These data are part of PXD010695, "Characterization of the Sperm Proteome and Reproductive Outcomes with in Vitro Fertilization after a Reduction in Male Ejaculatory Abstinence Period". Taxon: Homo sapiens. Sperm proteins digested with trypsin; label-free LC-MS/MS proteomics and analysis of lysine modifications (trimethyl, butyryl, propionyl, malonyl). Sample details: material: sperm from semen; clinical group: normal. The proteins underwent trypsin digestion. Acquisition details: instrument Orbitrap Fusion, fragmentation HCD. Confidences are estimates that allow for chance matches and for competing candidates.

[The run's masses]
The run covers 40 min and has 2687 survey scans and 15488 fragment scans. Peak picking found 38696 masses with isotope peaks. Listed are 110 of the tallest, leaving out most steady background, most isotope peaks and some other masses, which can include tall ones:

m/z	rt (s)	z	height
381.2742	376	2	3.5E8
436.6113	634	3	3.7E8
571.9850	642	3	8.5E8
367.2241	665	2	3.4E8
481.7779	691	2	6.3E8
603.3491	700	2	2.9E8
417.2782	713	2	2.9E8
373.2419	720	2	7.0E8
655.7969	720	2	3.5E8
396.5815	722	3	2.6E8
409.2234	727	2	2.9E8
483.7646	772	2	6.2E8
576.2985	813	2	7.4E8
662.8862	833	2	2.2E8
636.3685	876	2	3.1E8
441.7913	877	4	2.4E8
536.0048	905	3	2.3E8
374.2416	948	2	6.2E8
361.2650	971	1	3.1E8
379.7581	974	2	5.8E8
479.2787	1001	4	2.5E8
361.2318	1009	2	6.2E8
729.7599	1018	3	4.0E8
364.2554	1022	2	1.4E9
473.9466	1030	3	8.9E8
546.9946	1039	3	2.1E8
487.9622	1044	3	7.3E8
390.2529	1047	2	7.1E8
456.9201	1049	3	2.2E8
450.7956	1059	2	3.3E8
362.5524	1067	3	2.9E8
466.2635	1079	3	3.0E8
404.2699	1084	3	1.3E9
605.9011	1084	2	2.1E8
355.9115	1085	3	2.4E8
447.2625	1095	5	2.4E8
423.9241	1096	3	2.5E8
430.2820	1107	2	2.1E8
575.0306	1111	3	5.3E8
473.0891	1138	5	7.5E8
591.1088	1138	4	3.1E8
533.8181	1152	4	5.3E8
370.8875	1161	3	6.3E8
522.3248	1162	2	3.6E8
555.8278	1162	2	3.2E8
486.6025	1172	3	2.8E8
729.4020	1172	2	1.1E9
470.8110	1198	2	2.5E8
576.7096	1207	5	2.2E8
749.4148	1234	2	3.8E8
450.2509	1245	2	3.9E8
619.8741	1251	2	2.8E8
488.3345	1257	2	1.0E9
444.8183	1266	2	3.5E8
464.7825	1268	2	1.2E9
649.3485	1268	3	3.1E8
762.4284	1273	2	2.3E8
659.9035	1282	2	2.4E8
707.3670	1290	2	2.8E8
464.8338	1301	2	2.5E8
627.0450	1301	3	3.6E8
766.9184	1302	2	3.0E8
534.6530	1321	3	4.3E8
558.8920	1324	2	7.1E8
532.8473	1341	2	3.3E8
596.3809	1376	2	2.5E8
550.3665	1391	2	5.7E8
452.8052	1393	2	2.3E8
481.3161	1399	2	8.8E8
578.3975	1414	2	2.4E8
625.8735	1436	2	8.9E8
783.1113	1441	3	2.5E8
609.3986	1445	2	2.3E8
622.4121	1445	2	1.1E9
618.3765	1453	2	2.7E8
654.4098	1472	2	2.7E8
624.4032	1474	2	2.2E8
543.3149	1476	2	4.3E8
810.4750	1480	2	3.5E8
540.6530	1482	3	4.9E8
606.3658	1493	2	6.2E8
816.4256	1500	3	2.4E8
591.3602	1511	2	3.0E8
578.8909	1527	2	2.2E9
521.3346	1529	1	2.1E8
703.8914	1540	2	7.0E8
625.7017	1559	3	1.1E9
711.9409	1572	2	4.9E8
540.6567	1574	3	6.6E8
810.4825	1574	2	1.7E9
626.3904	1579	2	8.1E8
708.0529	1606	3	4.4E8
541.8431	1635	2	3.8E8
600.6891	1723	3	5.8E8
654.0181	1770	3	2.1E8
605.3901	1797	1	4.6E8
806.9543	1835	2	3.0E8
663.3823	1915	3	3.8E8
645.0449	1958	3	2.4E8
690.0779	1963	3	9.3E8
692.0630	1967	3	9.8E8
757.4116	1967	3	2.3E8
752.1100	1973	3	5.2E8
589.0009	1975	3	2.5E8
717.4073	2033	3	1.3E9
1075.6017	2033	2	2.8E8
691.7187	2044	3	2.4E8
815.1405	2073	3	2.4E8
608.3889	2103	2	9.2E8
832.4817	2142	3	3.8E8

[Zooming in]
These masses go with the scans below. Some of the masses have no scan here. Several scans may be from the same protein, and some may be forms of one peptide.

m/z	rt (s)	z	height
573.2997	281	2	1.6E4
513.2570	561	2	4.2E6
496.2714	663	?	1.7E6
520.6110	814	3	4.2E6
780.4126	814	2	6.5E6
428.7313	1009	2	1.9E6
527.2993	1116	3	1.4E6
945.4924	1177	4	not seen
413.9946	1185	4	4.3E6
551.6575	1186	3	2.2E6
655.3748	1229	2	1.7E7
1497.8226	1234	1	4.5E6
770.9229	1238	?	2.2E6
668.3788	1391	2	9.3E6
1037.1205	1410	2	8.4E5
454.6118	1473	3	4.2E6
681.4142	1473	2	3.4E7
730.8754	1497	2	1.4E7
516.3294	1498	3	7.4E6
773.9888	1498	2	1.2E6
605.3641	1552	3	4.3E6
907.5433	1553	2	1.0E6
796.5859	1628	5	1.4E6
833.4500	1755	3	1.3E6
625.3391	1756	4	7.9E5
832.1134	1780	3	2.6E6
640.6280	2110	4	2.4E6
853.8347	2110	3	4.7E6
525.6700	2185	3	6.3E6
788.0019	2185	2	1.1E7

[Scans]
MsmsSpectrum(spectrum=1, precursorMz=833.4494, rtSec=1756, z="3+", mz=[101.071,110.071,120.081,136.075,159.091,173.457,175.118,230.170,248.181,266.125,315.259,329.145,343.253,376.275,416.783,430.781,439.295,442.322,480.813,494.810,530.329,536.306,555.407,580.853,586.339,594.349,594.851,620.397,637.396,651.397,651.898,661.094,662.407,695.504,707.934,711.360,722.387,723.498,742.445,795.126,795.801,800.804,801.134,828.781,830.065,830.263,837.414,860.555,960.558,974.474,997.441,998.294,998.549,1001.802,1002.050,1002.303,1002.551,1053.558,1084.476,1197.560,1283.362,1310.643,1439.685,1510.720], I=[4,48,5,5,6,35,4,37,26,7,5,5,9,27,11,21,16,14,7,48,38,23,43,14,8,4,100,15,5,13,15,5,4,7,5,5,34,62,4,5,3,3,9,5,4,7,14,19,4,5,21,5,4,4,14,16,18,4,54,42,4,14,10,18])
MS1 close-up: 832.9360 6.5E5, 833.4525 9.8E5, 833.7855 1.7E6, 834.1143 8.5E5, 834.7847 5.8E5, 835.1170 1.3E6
Possible sequences:
  [TMT6plex]-IVIPAHQAEILSC[Carbamidomethyl]DWC[Carbamidomethyl]K[TMT6plex]: high, 99%
Source protein: Peroxisomal targeting signal 2 receptor (PEX7, O00628)
Fragment matches: 376.28 = y1, 536.31 = y2, 722.39 = y3, 837.41 = y4, 997.44 = y5, 1084.48 = y6, 1197.56 = y7, 1310.64 = y8, 1439.69 = y9, 1510.72 = y10, 343.25 = b1, 442.32 = b2, 555.41 = b3, 723.50 = b5, 860.56 = b6, 430.78 = b6^2, 494.81 = b7^2, 530.33 = b8^2, 594.85 = b9^2, 651.40 = b10^2, 707.93 = b11^2, 586.34 = b9-NH3^2, 742.45 = b12-H2O^2, 315.26 = a1, 695.50 = a5, 266.13 = internal-HQ, 329.15 = internal-QAE, 101.07 = Imm-Q, 110.07 = Imm-H, 159.09 = Imm-W, 230.17 = whole tag, 651.90 = b10^2 M+1

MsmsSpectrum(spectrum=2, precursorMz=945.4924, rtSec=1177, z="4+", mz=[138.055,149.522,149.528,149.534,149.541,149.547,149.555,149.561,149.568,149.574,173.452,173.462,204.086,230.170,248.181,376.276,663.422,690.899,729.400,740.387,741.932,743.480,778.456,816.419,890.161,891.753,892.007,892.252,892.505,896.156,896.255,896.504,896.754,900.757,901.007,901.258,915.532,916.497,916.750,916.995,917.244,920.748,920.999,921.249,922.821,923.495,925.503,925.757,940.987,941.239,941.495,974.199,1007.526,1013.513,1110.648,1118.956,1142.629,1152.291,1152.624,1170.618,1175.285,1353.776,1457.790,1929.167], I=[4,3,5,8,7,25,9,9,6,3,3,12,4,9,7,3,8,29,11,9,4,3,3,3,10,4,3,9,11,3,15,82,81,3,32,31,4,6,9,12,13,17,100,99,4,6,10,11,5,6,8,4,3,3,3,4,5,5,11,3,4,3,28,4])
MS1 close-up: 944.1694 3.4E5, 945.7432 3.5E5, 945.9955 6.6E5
Possible sequences: unknown

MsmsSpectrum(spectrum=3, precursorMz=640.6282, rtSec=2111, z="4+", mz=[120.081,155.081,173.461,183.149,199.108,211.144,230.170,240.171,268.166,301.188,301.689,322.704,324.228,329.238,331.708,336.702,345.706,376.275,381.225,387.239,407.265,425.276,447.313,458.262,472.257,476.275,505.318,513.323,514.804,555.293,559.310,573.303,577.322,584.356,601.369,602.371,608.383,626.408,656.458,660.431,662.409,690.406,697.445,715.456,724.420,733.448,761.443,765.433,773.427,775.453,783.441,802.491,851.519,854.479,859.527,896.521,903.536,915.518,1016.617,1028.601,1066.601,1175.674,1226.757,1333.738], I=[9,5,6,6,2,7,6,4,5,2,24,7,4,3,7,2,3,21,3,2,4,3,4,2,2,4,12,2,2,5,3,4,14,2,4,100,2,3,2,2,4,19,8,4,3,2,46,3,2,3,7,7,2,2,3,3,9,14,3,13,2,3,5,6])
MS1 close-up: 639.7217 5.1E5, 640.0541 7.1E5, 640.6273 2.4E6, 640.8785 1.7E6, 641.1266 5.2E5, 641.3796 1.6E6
Possible sequences:
  [TMT6plex]-VM[Oxidation]TIAPGLFGTPLLTSLPEK[TMT6plex]: high, 99%
Source protein: 3-hydroxyacyl-CoA dehydrogenase type-2 (HSD17B10, Q99714)
Fragment matches: 376.28 = y1, 505.32 = y2, 602.37 = y3, 301.69 = y3^2, 715.46 = y4, 802.49 = y5, 903.54 = y6, 1016.62 = y7, 1226.76 = y9, 329.24 = b1, 476.28 = b2, 577.32 = b3, 690.41 = b4, 761.44 = b5, 915.52 = b7, 1028.60 = b8, 1175.67 = b9, 1333.74 = b11, 584.36 = y3-H2O, 697.45 = y4-H2O, 458.26 = b2-H2O, 513.32 = b3-CH4SO, 559.31 = b3-H2O, 626.41 = b4-CH4SO, 851.52 = b7-CH4SO, 662.41 = a4, 733.45 = a5, 155.08 = internal-PG, 183.15 = internal-PL-CO, 199.11 = internal-TP, 211.14 = internal-PL, 268.17 = internal-PGL, 324.23 = internal-PLL, 425.28 = internal-TPLL, 472.26 = internal-PGLFG, 573.30 = internal-PGLFGT, 120.08 = Imm-F, 230.17 = whole tag

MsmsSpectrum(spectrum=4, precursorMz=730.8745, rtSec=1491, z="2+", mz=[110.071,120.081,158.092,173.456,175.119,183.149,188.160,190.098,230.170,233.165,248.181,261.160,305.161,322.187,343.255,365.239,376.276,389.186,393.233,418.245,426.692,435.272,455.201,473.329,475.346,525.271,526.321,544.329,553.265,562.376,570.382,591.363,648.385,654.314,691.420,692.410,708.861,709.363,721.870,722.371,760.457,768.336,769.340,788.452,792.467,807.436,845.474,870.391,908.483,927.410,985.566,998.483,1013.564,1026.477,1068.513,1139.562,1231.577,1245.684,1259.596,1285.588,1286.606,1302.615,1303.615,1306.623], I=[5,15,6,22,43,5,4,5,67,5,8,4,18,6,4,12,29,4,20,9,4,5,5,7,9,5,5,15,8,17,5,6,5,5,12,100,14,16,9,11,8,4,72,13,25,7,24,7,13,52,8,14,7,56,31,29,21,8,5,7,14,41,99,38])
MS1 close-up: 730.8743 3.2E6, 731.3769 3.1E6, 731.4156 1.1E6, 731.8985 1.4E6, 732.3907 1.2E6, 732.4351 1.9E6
Possible sequences:
  [TMT6plex]-YC[Carbamidomethyl]TDTGVLFR: high, 99%
Source protein: Xaa-Pro dipeptidase (PEPD, P12955)
Fragment matches: 175.12 = y1, 322.19 = y2, 435.27 = y3, 591.36 = y5, 692.41 = y6, 807.44 = y7, 908.48 = y8, 1068.51 = y9, 393.23 = b1, 553.27 = b2, 654.31 = b3, 769.34 = b4, 870.39 = b5, 927.41 = b6, 1026.48 = b7, 1139.56 = b8, 158.09 = y1-NH3, 305.16 = y2-NH3, 418.25 = y3-NH3, 365.24 = a1, 525.27 = a2, 998.48 = a7, 721.87 = precursor-H2O^2, 233.17 = internal-LF-CO, 261.16 = internal-LF, 120.08 = Imm-F, 230.17 = whole tag, 722.37 = precursor-H2O^2 M+1

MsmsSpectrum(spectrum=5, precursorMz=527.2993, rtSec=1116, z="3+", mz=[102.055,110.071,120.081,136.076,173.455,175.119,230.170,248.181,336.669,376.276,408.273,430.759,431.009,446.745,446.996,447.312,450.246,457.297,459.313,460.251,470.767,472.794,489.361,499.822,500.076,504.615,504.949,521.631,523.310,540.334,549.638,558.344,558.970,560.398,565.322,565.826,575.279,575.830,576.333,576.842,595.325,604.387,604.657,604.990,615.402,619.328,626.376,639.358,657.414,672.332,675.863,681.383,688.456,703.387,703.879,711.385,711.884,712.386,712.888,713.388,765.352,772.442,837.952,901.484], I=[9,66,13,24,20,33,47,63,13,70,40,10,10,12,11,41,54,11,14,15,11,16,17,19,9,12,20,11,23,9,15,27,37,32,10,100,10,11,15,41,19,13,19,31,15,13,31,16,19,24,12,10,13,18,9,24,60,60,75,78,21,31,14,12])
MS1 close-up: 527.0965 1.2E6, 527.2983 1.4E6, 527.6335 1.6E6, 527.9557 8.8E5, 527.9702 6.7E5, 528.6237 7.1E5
Possible sequences:
  [TMT6plex]-LK[TMT6plex]DEADFQR: high, 98%
Source protein: USP6 N-terminal-like protein (USP6NL, Q92738)
Fragment matches: 175.12 = y1, 450.25 = y3, 765.35 = y6, 619.33 = y8^2, 408.27 = b3^2, 472.79 = b4^2, 565.83 = b6^2, 639.36 = b7^2, 703.39 = b8^2, 102.06 = Imm-E, 120.08 = Imm-F, 230.17 = whole tag
Further peaks fit a co-eluting peptide: [TMT6plex]-NLTVDEGTM[Oxidation]K[TMT6plex]/3 at m/z 527.96, with 376.28 = y1, 457.30 = b2, 523.31 = y2, 558.34 = b3, 657.41 = b4, 681.38 = y4, 772.44 = b5, 901.48 = b6

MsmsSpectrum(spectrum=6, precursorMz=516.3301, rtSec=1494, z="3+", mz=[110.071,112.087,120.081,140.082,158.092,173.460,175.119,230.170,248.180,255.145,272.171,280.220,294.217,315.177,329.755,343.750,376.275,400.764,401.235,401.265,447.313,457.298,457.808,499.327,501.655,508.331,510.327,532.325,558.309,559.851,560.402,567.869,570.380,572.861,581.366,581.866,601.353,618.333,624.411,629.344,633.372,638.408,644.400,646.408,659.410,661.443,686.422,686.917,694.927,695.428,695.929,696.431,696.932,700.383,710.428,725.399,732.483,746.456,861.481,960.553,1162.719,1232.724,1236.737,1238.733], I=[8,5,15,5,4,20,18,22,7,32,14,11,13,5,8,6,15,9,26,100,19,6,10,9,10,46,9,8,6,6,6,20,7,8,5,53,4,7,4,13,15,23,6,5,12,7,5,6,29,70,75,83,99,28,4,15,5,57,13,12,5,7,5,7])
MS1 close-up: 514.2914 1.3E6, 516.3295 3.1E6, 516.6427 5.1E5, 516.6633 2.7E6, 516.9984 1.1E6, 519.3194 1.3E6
Possible sequences:
  [TMT6plex]-K[TMT6plex]VDITFIPR: high, 99%
Source protein: Ankyrin repeat and EF-hand domain-containing protein 1 (ANKEF1, Q9NU02)
Fragment matches: 175.12 = y1, 272.17 = y2, 532.33 = y4, 633.37 = y5, 746.46 = y6, 861.48 = y7, 960.55 = y8, 294.22 = b1^2, 343.75 = b2^2, 401.27 = b3^2, 457.81 = b4^2, 508.33 = b5^2, 1162.72 = b6, 581.87 = b6^2, 638.41 = b7^2, 158.09 = y1-NH3, 255.15 = y2-NH3, 499.33 = b5-H2O^2, 572.86 = b6-H2O^2, 510.33 = precursor-H2O^3, 112.09 = Imm-R-NH3, 120.08 = Imm-F, 230.17 = whole tag

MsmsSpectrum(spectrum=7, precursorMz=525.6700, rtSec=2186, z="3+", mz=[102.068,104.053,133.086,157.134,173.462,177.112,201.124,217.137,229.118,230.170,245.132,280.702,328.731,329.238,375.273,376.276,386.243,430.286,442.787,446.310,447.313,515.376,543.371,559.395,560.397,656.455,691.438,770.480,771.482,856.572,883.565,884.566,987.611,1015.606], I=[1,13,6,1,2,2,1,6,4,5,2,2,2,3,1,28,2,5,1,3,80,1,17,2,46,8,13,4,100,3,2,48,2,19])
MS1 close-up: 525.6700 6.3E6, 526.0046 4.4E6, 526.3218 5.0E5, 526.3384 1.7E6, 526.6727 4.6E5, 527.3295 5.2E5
Possible sequences:
  [TMT6plex]-VTLLDLMIAK[TMT6plex]: high, 99%
Source protein: Ataxin-10 (ATXN10, Q9UBB4)
Fragment matches: 376.28 = y1, 447.31 = y2, 560.40 = y3, 280.70 = y3^2, 691.44 = y4, 329.24 = b1, 430.29 = b2, 543.37 = b3, 656.46 = b4, 771.48 = b5, 884.57 = b6, 1015.61 = b7, 515.38 = a3, 856.57 = a6, 987.61 = a7, 201.12 = internal-LD-CO, 217.14 = internal-LM-CO, 229.12 = internal-LD, 245.13 = internal-LM, 104.05 = Imm-M, 230.17 = whole tag

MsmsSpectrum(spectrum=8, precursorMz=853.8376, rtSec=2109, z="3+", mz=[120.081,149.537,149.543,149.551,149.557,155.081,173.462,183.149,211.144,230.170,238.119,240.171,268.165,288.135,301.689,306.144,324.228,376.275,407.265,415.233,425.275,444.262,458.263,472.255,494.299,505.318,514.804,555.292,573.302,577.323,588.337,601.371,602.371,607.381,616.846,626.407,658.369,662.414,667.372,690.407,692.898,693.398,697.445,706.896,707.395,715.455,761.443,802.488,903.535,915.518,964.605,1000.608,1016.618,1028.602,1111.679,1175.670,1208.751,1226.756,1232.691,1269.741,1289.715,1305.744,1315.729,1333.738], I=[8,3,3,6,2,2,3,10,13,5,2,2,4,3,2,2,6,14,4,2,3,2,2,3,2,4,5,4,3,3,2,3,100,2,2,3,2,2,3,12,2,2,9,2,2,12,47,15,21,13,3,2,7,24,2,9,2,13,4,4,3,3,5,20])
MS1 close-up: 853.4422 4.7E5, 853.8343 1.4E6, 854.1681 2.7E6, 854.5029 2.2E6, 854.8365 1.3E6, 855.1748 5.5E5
The same neutral mass as scan 3, in a different charge state and at about the same time. Recurring here: scan 3's y2, y3, y3^2, y4, y5, y6, y7 and y9.
Possible sequences:
  [TMT6plex]-VM[Oxidation]TIAPGLFGTPLLTSLPEK[TMT6plex]: high, 99%
Source protein: 3-hydroxyacyl-CoA dehydrogenase type-2 (HSD17B10, Q99714)
Fragment matches: 376.28 = y1, 505.32 = y2, 602.37 = y3, 301.69 = y3^2, 715.46 = y4, 802.49 = y5, 903.54 = y6, 1016.62 = y7, 1226.76 = y9, 577.32 = b3, 690.41 = b4, 761.44 = b5, 915.52 = b7, 1028.60 = b8, 1175.67 = b9, 1232.69 = b10, 1333.74 = b11, 697.45 = y4-H2O, 1208.75 = y9-H2O, 458.26 = b2-H2O, 626.41 = b4-CH4SO, 964.61 = b8-CH4SO, 1111.68 = b9-CH4SO, 1269.74 = b11-CH4SO, 1315.73 = b11-H2O, 662.41 = a4, 1000.61 = a8, 1305.74 = a11, 155.08 = internal-PG, 183.15 = internal-PL-CO, 211.14 = internal-PL, 268.17 = internal-PGL, 288.14 = internal-FGT-H2O, 306.14 = internal-FGT, 324.23 = internal-PLL, 415.23 = internal-PGLF, 425.28 = internal-TPLL, 472.26 = internal-PGLFG, 573.30 = internal-PGLFGT, 120.08 = Imm-F, 230.17 = whole tag

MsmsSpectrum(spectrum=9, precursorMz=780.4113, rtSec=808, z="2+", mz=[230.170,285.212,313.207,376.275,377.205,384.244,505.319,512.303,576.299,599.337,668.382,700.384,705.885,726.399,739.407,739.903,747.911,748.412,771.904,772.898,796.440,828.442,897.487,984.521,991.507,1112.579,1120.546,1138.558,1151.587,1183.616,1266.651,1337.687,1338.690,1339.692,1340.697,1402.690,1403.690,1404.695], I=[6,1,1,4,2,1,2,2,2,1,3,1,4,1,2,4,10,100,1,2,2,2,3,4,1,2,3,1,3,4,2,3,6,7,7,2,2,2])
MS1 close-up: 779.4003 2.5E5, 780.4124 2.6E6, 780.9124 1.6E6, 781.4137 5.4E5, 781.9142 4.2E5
Possible sequences:
  [TMT6plex]-SMQRC[Carbamidomethyl]YEK[TMT6plex]: fairly high, 90%
Source protein: Uveal autoantigen with coiled-coil domains and ankyrin repeats (UACA, Q9BZF9)
Fragment matches: 376.28 = y1, 505.32 = y2, 668.38 = y3, 984.52 = y5, 1112.58 = y6, 576.30 = b3, 771.90 = precursor-NH3^2, 230.17 = whole tag

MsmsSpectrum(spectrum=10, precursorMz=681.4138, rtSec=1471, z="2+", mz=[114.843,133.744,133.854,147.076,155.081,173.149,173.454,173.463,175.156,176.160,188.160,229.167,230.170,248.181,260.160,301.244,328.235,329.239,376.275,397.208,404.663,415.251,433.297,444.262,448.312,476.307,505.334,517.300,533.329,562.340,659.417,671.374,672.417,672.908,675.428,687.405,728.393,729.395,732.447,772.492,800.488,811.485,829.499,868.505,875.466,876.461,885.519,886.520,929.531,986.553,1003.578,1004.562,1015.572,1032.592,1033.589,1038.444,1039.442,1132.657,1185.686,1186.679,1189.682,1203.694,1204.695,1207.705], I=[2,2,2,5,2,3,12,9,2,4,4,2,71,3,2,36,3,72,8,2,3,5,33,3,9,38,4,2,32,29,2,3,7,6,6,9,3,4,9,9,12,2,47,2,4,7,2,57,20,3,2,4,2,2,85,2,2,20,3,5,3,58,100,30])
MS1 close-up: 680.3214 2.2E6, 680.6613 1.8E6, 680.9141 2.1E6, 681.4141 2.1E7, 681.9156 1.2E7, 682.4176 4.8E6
Possible sequences:
  [TMT6plex]-VFGPGIEGK[TMT6plex]: high, 99%
Source protein: Filamin-B (FLNB, O75369)
Fragment matches: 376.28 = y1, 433.30 = y2, 562.34 = y3, 675.43 = y4, 732.45 = y5, 829.50 = y6, 415.25 = y6^2, 886.52 = y7, 1033.59 = y8, 517.30 = y8^2, 329.24 = b1, 476.31 = b2, 533.33 = b3, 687.41 = b5, 800.49 = b6, 929.53 = b7, 986.55 = b8, 811.49 = y6-H2O, 868.51 = y7-H2O, 1015.57 = y8-H2O, 301.24 = a1, 448.31 = a2, 505.33 = a3, 772.49 = a6, 155.08 = internal-GP, 397.21 = internal-PGIE, 230.17 = whole tag

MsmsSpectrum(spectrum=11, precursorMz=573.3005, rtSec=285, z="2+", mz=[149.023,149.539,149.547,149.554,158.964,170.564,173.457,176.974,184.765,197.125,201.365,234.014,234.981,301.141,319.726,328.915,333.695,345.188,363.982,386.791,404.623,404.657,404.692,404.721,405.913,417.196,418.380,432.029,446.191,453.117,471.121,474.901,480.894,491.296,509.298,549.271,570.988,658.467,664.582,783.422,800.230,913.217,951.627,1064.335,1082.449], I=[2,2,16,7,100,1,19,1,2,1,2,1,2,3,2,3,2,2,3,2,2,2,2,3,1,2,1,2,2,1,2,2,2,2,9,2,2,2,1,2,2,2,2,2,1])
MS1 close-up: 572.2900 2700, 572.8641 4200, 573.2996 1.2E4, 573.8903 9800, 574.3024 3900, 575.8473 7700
Possible sequences: no peptide assigned

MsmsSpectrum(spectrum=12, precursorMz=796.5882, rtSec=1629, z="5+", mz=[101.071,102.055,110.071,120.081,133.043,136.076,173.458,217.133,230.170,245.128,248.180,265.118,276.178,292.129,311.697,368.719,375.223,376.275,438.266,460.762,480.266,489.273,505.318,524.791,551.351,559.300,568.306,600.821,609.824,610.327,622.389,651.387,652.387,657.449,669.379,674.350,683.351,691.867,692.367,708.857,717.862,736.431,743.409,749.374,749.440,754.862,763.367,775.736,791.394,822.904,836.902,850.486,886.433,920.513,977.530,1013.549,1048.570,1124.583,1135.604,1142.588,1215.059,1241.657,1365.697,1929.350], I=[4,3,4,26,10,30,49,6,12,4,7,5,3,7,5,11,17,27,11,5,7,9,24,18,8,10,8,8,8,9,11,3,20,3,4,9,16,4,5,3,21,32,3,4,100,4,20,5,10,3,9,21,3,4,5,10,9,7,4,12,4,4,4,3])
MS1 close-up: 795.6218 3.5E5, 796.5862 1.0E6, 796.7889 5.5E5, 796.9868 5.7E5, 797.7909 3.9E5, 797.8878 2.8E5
Possible sequences:
  [TMT6plex]-AHIANPSGASTEC[Carbamidomethyl]FVTDNADGTYQVEYTPFEK[TMT6plex] isolated at M+1: fairly high, 95%
Source protein: Filamin-B (FLNB, O75369)
Fragment matches: 376.28 = y1, 505.32 = y2, 652.39 = y3, 749.44 = y4, 375.22 = y4^2, 850.49 = y5, 1013.55 = y6, 1142.59 = y7, 1241.66 = y8, 438.27 = b2, 551.35 = b3, 276.18 = b3^2, 622.39 = b4, 311.70 = b4^2, 736.43 = b5, 368.72 = b5^2, 920.51 = b7, 460.76 = b7^2, 977.53 = b8, 489.27 = b8^2, 1048.57 = b9, 524.79 = b9^2, 1135.60 = b10, 568.31 = b10^2, 1365.70 = b12, 683.35 = b12^2, 763.37 = b13^2, 836.90 = b14^2, 886.43 = b15^2, 1124.58 = y7-H2O, 480.27 = b8-H2O^2, 559.30 = b10-H2O^2, 609.82 = b11-H2O^2, 674.35 = b12-H2O^2, 217.13 = internal-PF-CO, 245.13 = internal-PF, 265.12 = internal-TY, 292.13 = internal-YQ, 101.07 = Imm-Q, 102.06 = Imm-E, 110.07 = Imm-H, 120.08 = Imm-F, 133.04 = Imm-C(cam), 136.08 = Imm-Y, 230.17 = whole tag, 610.33 = b11-H2O^2 M+1

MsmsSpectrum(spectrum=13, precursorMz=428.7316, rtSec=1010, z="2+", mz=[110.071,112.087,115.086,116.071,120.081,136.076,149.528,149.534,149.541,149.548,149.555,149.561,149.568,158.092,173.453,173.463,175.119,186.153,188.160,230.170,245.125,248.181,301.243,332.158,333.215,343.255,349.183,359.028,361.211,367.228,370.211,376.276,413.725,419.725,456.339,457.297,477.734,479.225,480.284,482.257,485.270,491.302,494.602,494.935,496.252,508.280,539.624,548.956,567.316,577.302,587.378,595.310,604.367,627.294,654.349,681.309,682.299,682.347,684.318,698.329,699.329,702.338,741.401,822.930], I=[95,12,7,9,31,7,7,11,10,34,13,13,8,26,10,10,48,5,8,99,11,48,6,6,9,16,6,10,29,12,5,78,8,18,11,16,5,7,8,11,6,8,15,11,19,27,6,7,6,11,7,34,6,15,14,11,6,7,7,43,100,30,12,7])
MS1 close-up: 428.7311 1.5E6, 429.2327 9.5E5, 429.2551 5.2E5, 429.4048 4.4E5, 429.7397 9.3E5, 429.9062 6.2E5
Possible sequences: no reliable match

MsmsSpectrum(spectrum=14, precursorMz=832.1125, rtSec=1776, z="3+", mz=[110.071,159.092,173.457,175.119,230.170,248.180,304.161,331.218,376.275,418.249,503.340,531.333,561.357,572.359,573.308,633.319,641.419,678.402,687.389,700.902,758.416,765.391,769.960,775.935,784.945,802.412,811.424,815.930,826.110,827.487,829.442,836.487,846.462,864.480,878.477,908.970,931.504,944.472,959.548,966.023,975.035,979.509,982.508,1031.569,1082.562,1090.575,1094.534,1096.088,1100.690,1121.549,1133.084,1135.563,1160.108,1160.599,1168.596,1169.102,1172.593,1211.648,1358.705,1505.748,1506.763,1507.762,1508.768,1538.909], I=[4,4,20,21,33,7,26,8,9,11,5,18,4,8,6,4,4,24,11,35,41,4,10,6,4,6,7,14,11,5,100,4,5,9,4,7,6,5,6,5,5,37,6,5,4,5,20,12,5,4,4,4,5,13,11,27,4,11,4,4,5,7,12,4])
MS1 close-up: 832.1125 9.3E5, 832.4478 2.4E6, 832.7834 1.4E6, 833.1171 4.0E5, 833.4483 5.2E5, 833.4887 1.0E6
Possible sequences:
  [TMT6plex]-TSIFWN[Deamidated]DVK[TMT6plex]DPVSIEER: high, 99%
Source protein: Eukaryotic translation initiation factor 3 subunit B (EIF3B, P55884)
Fragment matches: 175.12 = y1, 304.16 = y2, 633.32 = y5, 829.44 = y7, 944.47 = y8, 700.90 = y10^2, 758.42 = y11^2, 815.93 = y12^2, 908.97 = y13^2, 982.51 = y14^2, 1082.56 = y16^2, 331.22 = b1, 418.25 = b2, 531.33 = b3, 678.40 = b4, 864.48 = b5, 979.51 = b6, 1094.53 = b7, 775.94 = b9^2, 931.50 = b12^2, 1031.57 = b14^2, 1096.09 = b15^2, 1160.60 = b16^2, 811.42 = y7-H2O, 966.02 = b13-H2O^2, 503.34 = a3, 836.49 = a5, 826.11 = precursor-H2O^3, 572.36 = internal-DVK[TMT6plex], 687.39 = internal-N[Deamidated]DVK[TMT6plex], 159.09 = Imm-W, 230.17 = whole tag

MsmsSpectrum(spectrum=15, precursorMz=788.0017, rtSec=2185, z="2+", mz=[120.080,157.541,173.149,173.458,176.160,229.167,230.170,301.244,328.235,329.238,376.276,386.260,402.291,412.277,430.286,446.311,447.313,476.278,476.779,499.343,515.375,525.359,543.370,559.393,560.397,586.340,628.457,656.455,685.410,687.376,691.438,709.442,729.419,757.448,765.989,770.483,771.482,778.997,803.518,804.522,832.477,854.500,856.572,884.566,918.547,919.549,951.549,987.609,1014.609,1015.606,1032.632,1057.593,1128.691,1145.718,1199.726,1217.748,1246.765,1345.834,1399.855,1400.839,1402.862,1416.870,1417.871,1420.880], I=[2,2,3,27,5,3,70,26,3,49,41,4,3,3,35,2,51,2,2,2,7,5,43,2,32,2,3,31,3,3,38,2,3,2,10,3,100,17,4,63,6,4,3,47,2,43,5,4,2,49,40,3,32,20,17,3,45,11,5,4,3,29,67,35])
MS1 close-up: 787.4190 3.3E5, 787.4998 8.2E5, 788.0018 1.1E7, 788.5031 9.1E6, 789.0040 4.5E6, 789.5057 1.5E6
Same neutral mass as scan 7, in a different charge state and at about the same time. Recurring here: that scan's b4, b5, b6, b7, y1, y2, y3 and y4.
Possible sequences:
  [TMT6plex]-VTLLDLMIAK[TMT6plex]: high, 99%
Source protein: Ataxin-10 (ATXN10, Q9UBB4)
Fragment matches: 376.28 = y1, 447.31 = y2, 560.40 = y3, 691.44 = y4, 804.52 = y5, 919.55 = y6, 1032.63 = y7, 1145.72 = y8, 1246.77 = y9, 329.24 = b1, 430.29 = b2, 543.37 = b3, 656.46 = b4, 771.48 = b5, 884.57 = b6, 1015.61 = b7, 1128.69 = b8, 1199.73 = b9, 412.28 = b2-H2O, 525.36 = b3-H2O, 301.24 = a1, 402.29 = a2, 515.38 = a3, 628.46 = a4, 856.57 = a6, 987.61 = a7, 779.00 = precursor-H2O^2, 230.17 = whole tag

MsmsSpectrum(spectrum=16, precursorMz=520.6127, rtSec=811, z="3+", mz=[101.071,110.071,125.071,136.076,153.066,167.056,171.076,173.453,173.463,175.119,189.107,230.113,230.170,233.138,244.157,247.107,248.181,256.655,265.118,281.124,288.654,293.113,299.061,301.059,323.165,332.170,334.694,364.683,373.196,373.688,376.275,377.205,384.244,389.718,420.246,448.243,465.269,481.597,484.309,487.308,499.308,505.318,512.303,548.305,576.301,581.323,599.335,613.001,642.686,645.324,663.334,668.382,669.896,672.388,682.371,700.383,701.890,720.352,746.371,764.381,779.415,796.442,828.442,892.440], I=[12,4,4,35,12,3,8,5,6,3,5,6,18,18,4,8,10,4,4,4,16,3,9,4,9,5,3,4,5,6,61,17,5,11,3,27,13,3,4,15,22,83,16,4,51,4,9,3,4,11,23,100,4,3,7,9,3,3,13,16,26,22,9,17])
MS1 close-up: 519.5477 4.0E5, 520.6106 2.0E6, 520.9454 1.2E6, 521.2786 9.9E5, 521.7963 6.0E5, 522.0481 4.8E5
Same neutral mass as scan 9, in a different charge state and at about the same time. Recurring here: that scan's b3, y1, y2 and y3.
Possible sequences:
  [TMT6plex]-SMQRC[Carbamidomethyl]YEK[TMT6plex]: medium, 65%
Source protein: Uveal autoantigen with coiled-coil domains and ankyrin repeats (UACA, Q9BZF9), if the peptide is right
Fragment matches: 376.28 = y1, 505.32 = y2, 668.38 = y3, 334.69 = y3^2, 448.24 = b2, 576.30 = b3, 892.44 = b5, 487.31 = y2-H2O, 244.16 = y2-H2O^2, 420.25 = a2, 548.31 = a3, 265.12 = internal-YE-CO, 293.11 = internal-YE, 101.07 = Imm-Q, 136.08 = Imm-Y, 230.17 = whole tag

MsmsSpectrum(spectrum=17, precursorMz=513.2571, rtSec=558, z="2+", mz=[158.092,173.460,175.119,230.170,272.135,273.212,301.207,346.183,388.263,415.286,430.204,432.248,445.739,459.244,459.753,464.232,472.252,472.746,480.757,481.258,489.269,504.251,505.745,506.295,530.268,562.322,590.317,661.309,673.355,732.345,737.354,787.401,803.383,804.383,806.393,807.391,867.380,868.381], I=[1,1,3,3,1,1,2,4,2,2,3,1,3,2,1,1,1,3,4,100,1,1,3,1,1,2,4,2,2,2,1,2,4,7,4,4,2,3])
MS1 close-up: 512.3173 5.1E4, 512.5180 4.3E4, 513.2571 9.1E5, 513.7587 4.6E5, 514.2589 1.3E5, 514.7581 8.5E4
Possible sequences:
  [TMT6plex]-AMGTM[Oxidation]NR: fairly high, 90%
Source protein: Charged multivesicular body protein 2a (CHMP2A, O43633)
Fragment matches: 175.12 = y1, 301.21 = b1, 432.25 = b2, 489.27 = b3, 590.32 = b4, 737.35 = b5, 158.09 = y1-NH3, 272.14 = y2-NH3, 530.27 = y5-CH4SO, 661.31 = y6-CH4SO, 673.36 = b5-CH4SO, 787.40 = b6-CH4SO, 273.21 = a1, 562.32 = a4, 481.26 = precursor-CH4SO^2, 504.25 = precursor-H2O^2, 230.17 = whole tag

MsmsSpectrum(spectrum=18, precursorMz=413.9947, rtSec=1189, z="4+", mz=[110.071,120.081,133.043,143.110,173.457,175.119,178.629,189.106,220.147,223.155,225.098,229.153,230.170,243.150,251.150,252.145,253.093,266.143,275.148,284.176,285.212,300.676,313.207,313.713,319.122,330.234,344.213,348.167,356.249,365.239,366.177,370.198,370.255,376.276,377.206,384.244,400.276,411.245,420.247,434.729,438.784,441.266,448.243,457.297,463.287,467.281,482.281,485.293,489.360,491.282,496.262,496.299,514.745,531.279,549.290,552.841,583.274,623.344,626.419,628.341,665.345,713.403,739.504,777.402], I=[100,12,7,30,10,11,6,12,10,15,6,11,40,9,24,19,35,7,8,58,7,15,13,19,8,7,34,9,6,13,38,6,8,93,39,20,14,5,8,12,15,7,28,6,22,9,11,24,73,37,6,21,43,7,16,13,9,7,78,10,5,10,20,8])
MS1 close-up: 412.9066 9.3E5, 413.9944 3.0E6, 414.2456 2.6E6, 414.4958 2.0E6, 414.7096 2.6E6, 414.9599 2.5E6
Possible sequences:
  [TMT6plex]-M[Oxidation]ATLDHLHLK[TMT6plex]: high, 99%
Source protein: Testis-specific serine kinase substrate (TSKS, Q9UJT2)
Fragment matches: 376.28 = y1, 489.36 = y2, 626.42 = y3, 313.71 = y3^2, 739.50 = y4, 370.26 = y4^2, 438.78 = y5^2, 496.30 = y6^2, 552.84 = y7^2, 377.21 = b1, 448.24 = b2, 549.29 = b3, 777.40 = b5, 384.24 = b2-CH4SO, 485.29 = b3-CH4SO, 531.28 = b3-H2O, 713.40 = b5-CH4SO, 420.25 = a2, 223.16 = internal-HL-CO, 225.10 = internal-DH-CO, 251.15 = internal-HL, 253.09 = internal-DH, 366.18 = internal-LDH, 110.07 = Imm-H, 230.17 = whole tag

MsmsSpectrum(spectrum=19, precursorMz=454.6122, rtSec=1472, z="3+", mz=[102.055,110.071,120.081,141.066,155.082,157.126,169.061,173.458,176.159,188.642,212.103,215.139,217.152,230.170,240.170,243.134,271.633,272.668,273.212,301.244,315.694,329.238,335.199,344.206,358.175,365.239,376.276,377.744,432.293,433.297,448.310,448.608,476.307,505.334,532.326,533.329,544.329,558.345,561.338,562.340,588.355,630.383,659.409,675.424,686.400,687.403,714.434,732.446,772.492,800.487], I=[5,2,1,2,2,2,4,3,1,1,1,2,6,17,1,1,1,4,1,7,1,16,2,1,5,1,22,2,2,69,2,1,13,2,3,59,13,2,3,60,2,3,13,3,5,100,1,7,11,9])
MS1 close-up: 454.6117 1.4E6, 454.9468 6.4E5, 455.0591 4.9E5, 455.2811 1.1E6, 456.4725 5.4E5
The same neutral mass as scan 10, at another charge and at about the same time. The peaks in common include scan 10's b3, b5, b6, y1, y2, y3, y4 and y5.
Possible sequences:
  [TMT6plex]-VFGPGIEGK[TMT6plex]: high, 99%
Source protein: Filamin-B (FLNB, O75369)
Fragment matches: 376.28 = y1, 188.64 = y1^2, 433.30 = y2, 217.15 = y2^2, 562.34 = y3, 675.42 = y4, 732.45 = y5, 329.24 = b1, 476.31 = b2, 533.33 = b3, 630.38 = b4, 687.40 = b5, 800.49 = b6, 544.33 = y3-H2O, 272.67 = y3-H2O^2, 714.43 = y5-H2O, 301.24 = a1, 448.31 = a2, 505.33 = a3, 659.41 = a5, 772.49 = a6, 448.61 = precursor-H2O^3, 155.08 = internal-GP, 212.10 = internal-GPG, 215.14 = internal-IE-CO, 243.13 = internal-IE, 102.06 = Imm-E, 120.08 = Imm-F, 230.17 = whole tag

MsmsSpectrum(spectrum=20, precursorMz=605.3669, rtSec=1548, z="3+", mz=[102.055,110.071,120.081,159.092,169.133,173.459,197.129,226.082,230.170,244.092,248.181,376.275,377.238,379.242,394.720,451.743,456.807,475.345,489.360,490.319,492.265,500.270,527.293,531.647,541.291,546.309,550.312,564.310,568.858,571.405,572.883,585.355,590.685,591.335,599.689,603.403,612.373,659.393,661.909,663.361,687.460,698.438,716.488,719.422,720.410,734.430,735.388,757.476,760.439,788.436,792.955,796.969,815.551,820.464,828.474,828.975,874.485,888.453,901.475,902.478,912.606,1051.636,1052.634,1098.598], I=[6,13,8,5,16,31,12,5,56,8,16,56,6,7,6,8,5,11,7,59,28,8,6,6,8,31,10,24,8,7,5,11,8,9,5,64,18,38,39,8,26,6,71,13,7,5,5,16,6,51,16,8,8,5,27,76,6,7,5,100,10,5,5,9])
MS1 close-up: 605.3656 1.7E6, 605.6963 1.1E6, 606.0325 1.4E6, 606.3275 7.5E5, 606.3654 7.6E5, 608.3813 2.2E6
Possible sequences:
  [TMT6plex]-SGTALENPVLLNK[TMT6plex]: high, 99%
Source protein: Ubiquitin-like modifier-activating enzyme ATG7 (ATG7, O95352)
Fragment matches: 376.28 = y1, 490.32 = y2, 603.40 = y3, 716.49 = y4, 815.55 = y5, 912.61 = y6, 456.81 = y6^2, 546.31 = b4, 659.39 = b5, 788.44 = b6, 902.48 = b7, 1098.60 = b9, 760.44 = a6, 874.49 = a7, 599.69 = precursor-NH3^3, 169.13 = internal-PV-CO, 197.13 = internal-PV, 226.08 = internal-EN-H2O, 244.09 = internal-EN, 102.06 = Imm-E, 230.17 = whole tag

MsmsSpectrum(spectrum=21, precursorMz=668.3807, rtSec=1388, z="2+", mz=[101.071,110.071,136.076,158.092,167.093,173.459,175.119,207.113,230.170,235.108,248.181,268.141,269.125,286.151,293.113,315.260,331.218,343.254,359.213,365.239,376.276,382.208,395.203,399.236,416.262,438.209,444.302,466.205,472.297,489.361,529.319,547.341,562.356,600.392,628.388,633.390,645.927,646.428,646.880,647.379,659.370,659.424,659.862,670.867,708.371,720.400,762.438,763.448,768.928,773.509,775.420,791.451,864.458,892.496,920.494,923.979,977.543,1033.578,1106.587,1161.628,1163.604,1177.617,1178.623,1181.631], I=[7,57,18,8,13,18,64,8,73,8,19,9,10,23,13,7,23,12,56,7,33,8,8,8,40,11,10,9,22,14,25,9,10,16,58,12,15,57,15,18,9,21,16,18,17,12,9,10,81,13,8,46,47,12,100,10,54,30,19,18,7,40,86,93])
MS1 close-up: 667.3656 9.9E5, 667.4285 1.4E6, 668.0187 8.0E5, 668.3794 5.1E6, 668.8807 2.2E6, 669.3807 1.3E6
Possible sequences:
  [TMT6plex]-EIGVYELQR: high, 99%
Source protein: Calpain-11 (CAPN11, Q9UMQ6)
Fragment matches: 175.12 = y1, 416.26 = y3, 708.37 = y5, 864.46 = y7, 977.54 = y8, 359.21 = b1, 472.30 = b2, 529.32 = b3, 628.39 = b4, 791.45 = b5, 920.49 = b6, 1033.58 = b7, 1161.63 = b8, 158.09 = y1-NH3, 286.15 = y2-NH3, 399.24 = y3-NH3, 331.22 = a1, 444.30 = a2, 600.39 = a4, 892.50 = a6, 659.37 = precursor-H2O^2, 659.86 = precursor-NH3^2, 293.11 = internal-YE, 101.07 = Imm-Q, 136.08 = Imm-Y, 230.17 = whole tag

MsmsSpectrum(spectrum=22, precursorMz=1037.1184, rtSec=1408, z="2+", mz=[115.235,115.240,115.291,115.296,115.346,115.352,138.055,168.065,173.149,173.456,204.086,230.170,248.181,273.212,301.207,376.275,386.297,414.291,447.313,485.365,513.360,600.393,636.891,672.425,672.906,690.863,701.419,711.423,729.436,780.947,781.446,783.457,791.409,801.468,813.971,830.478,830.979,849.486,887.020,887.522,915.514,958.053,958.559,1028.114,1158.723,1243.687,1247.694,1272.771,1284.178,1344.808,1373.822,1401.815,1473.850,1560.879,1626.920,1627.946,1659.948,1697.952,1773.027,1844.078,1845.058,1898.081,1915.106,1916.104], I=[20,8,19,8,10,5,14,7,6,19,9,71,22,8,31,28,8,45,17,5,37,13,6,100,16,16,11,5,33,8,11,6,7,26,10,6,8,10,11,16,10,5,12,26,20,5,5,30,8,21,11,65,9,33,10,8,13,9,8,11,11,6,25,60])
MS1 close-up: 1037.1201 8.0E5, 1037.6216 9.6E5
Possible sequences:
  [TMT6plex]-ALVSEWK[TMT6plex]EPQAK[TMT6plex]: high, 99%
Source protein: DNA damage-binding protein 1 (DDB1, Q16531)
Fragment matches: 376.28 = y1, 447.31 = y2, 672.43 = y4, 801.47 = y5, 1158.72 = y6, 1344.81 = y7, 672.91 = y7^2, 1473.85 = y8, 1560.88 = y9, 780.95 = y9^2, 1659.95 = y10, 830.48 = y10^2, 1773.03 = y11, 887.02 = y11^2, 301.21 = b1, 414.29 = b2, 513.36 = b3, 600.39 = b4, 729.44 = b5, 915.51 = b6, 1272.77 = b7, 636.89 = b7^2, 1401.82 = b8, 1626.92 = b10, 813.97 = b10^2, 1697.95 = b11, 849.49 = b11^2, 783.46 = y5-H2O, 711.42 = b5-H2O, 273.21 = a1, 386.30 = a2, 485.37 = a3, 887.52 = a6, 1373.82 = a8, 1028.11 = precursor-H2O^2, 230.17 = whole tag, 781.45 = y9^2 M+1, 830.98 = y10^2 M+1

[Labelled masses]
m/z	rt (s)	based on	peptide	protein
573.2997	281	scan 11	no label	-
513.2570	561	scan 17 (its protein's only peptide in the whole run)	[TMT6plex]-AMGTM[Oxidation]NR	CHMP2A (rests on one peptide)
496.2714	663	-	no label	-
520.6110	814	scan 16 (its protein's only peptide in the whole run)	[TMT6plex]-SMQRC[Carbamidomethyl]YEK[TMT6plex] (uncertain)	UACA, if the peptide is right (rests on one peptide)
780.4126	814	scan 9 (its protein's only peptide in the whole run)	[TMT6plex]-SMQRC[Carbamidomethyl]YEK[TMT6plex]	UACA (rests on one peptide)
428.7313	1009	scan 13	no label	-
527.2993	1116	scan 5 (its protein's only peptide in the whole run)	[TMT6plex]-LK[TMT6plex]DEADFQR	USP6NL (rests on one peptide)
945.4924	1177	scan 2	no label	-
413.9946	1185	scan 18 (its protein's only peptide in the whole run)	[TMT6plex]-M[Oxidation]ATLDHLHLK[TMT6plex]	TSKS (rests on one peptide)
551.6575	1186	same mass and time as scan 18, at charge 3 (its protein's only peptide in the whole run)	[TMT6plex]-M[Oxidation]ATLDHLHLK[TMT6plex]	TSKS (rests on one peptide)
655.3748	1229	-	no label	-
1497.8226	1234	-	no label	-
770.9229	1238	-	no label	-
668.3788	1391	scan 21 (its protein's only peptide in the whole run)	[TMT6plex]-EIGVYELQR	CAPN11 (rests on one peptide)
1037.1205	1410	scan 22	[TMT6plex]-ALVSEWK[TMT6plex]EPQAK[TMT6plex]	DDB1
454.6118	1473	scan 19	[TMT6plex]-VFGPGIEGK[TMT6plex]	FLNB
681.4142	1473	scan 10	[TMT6plex]-VFGPGIEGK[TMT6plex]	FLNB
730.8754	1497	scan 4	[TMT6plex]-YC[Carbamidomethyl]TDTGVLFR	PEPD
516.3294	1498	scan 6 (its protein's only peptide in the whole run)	[TMT6plex]-K[TMT6plex]VDITFIPR	ANKEF1 (rests on one peptide)
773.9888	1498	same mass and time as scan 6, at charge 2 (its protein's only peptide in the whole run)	[TMT6plex]-K[TMT6plex]VDITFIPR	ANKEF1 (rests on one peptide)
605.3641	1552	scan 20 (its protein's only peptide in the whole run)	[TMT6plex]-SGTALENPVLLNK[TMT6plex]	ATG7 (rests on one peptide)
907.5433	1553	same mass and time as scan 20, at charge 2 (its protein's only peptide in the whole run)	[TMT6plex]-SGTALENPVLLNK[TMT6plex]	ATG7 (rests on one peptide)
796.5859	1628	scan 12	[TMT6plex]-AHIANPSGASTEC[Carbamidomethyl]FVTDNADGTYQVEYTPFEK[TMT6plex] isolated at M+1	FLNB
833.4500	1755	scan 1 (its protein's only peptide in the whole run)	[TMT6plex]-IVIPAHQAEILSC[Carbamidomethyl]DWC[Carbamidomethyl]K[TMT6plex]	PEX7 (rests on one peptide)
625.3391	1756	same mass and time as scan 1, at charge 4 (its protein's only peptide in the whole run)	[TMT6plex]-IVIPAHQAEILSC[Carbamidomethyl]DWC[Carbamidomethyl]K[TMT6plex]	PEX7 (rests on one peptide)
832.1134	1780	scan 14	[TMT6plex]-TSIFWN[Deamidated]DVK[TMT6plex]DPVSIEER	EIF3B
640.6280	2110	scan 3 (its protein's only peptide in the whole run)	[TMT6plex]-VM[Oxidation]TIAPGLFGTPLLTSLPEK[TMT6plex]	HSD17B10 (rests on one peptide)
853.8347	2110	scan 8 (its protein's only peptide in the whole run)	[TMT6plex]-VM[Oxidation]TIAPGLFGTPLLTSLPEK[TMT6plex]	HSD17B10 (rests on one peptide)
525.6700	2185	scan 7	[TMT6plex]-VTLLDLMIAK[TMT6plex]	ATXN10
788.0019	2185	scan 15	[TMT6plex]-VTLLDLMIAK[TMT6plex]	ATXN10

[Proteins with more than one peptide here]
- Scans 10, 12 and 19: 2 peptides of Filamin-B (FLNB, O75369). These scans cover residues 1233-1241 and 1268-1299 of its 2602 residues.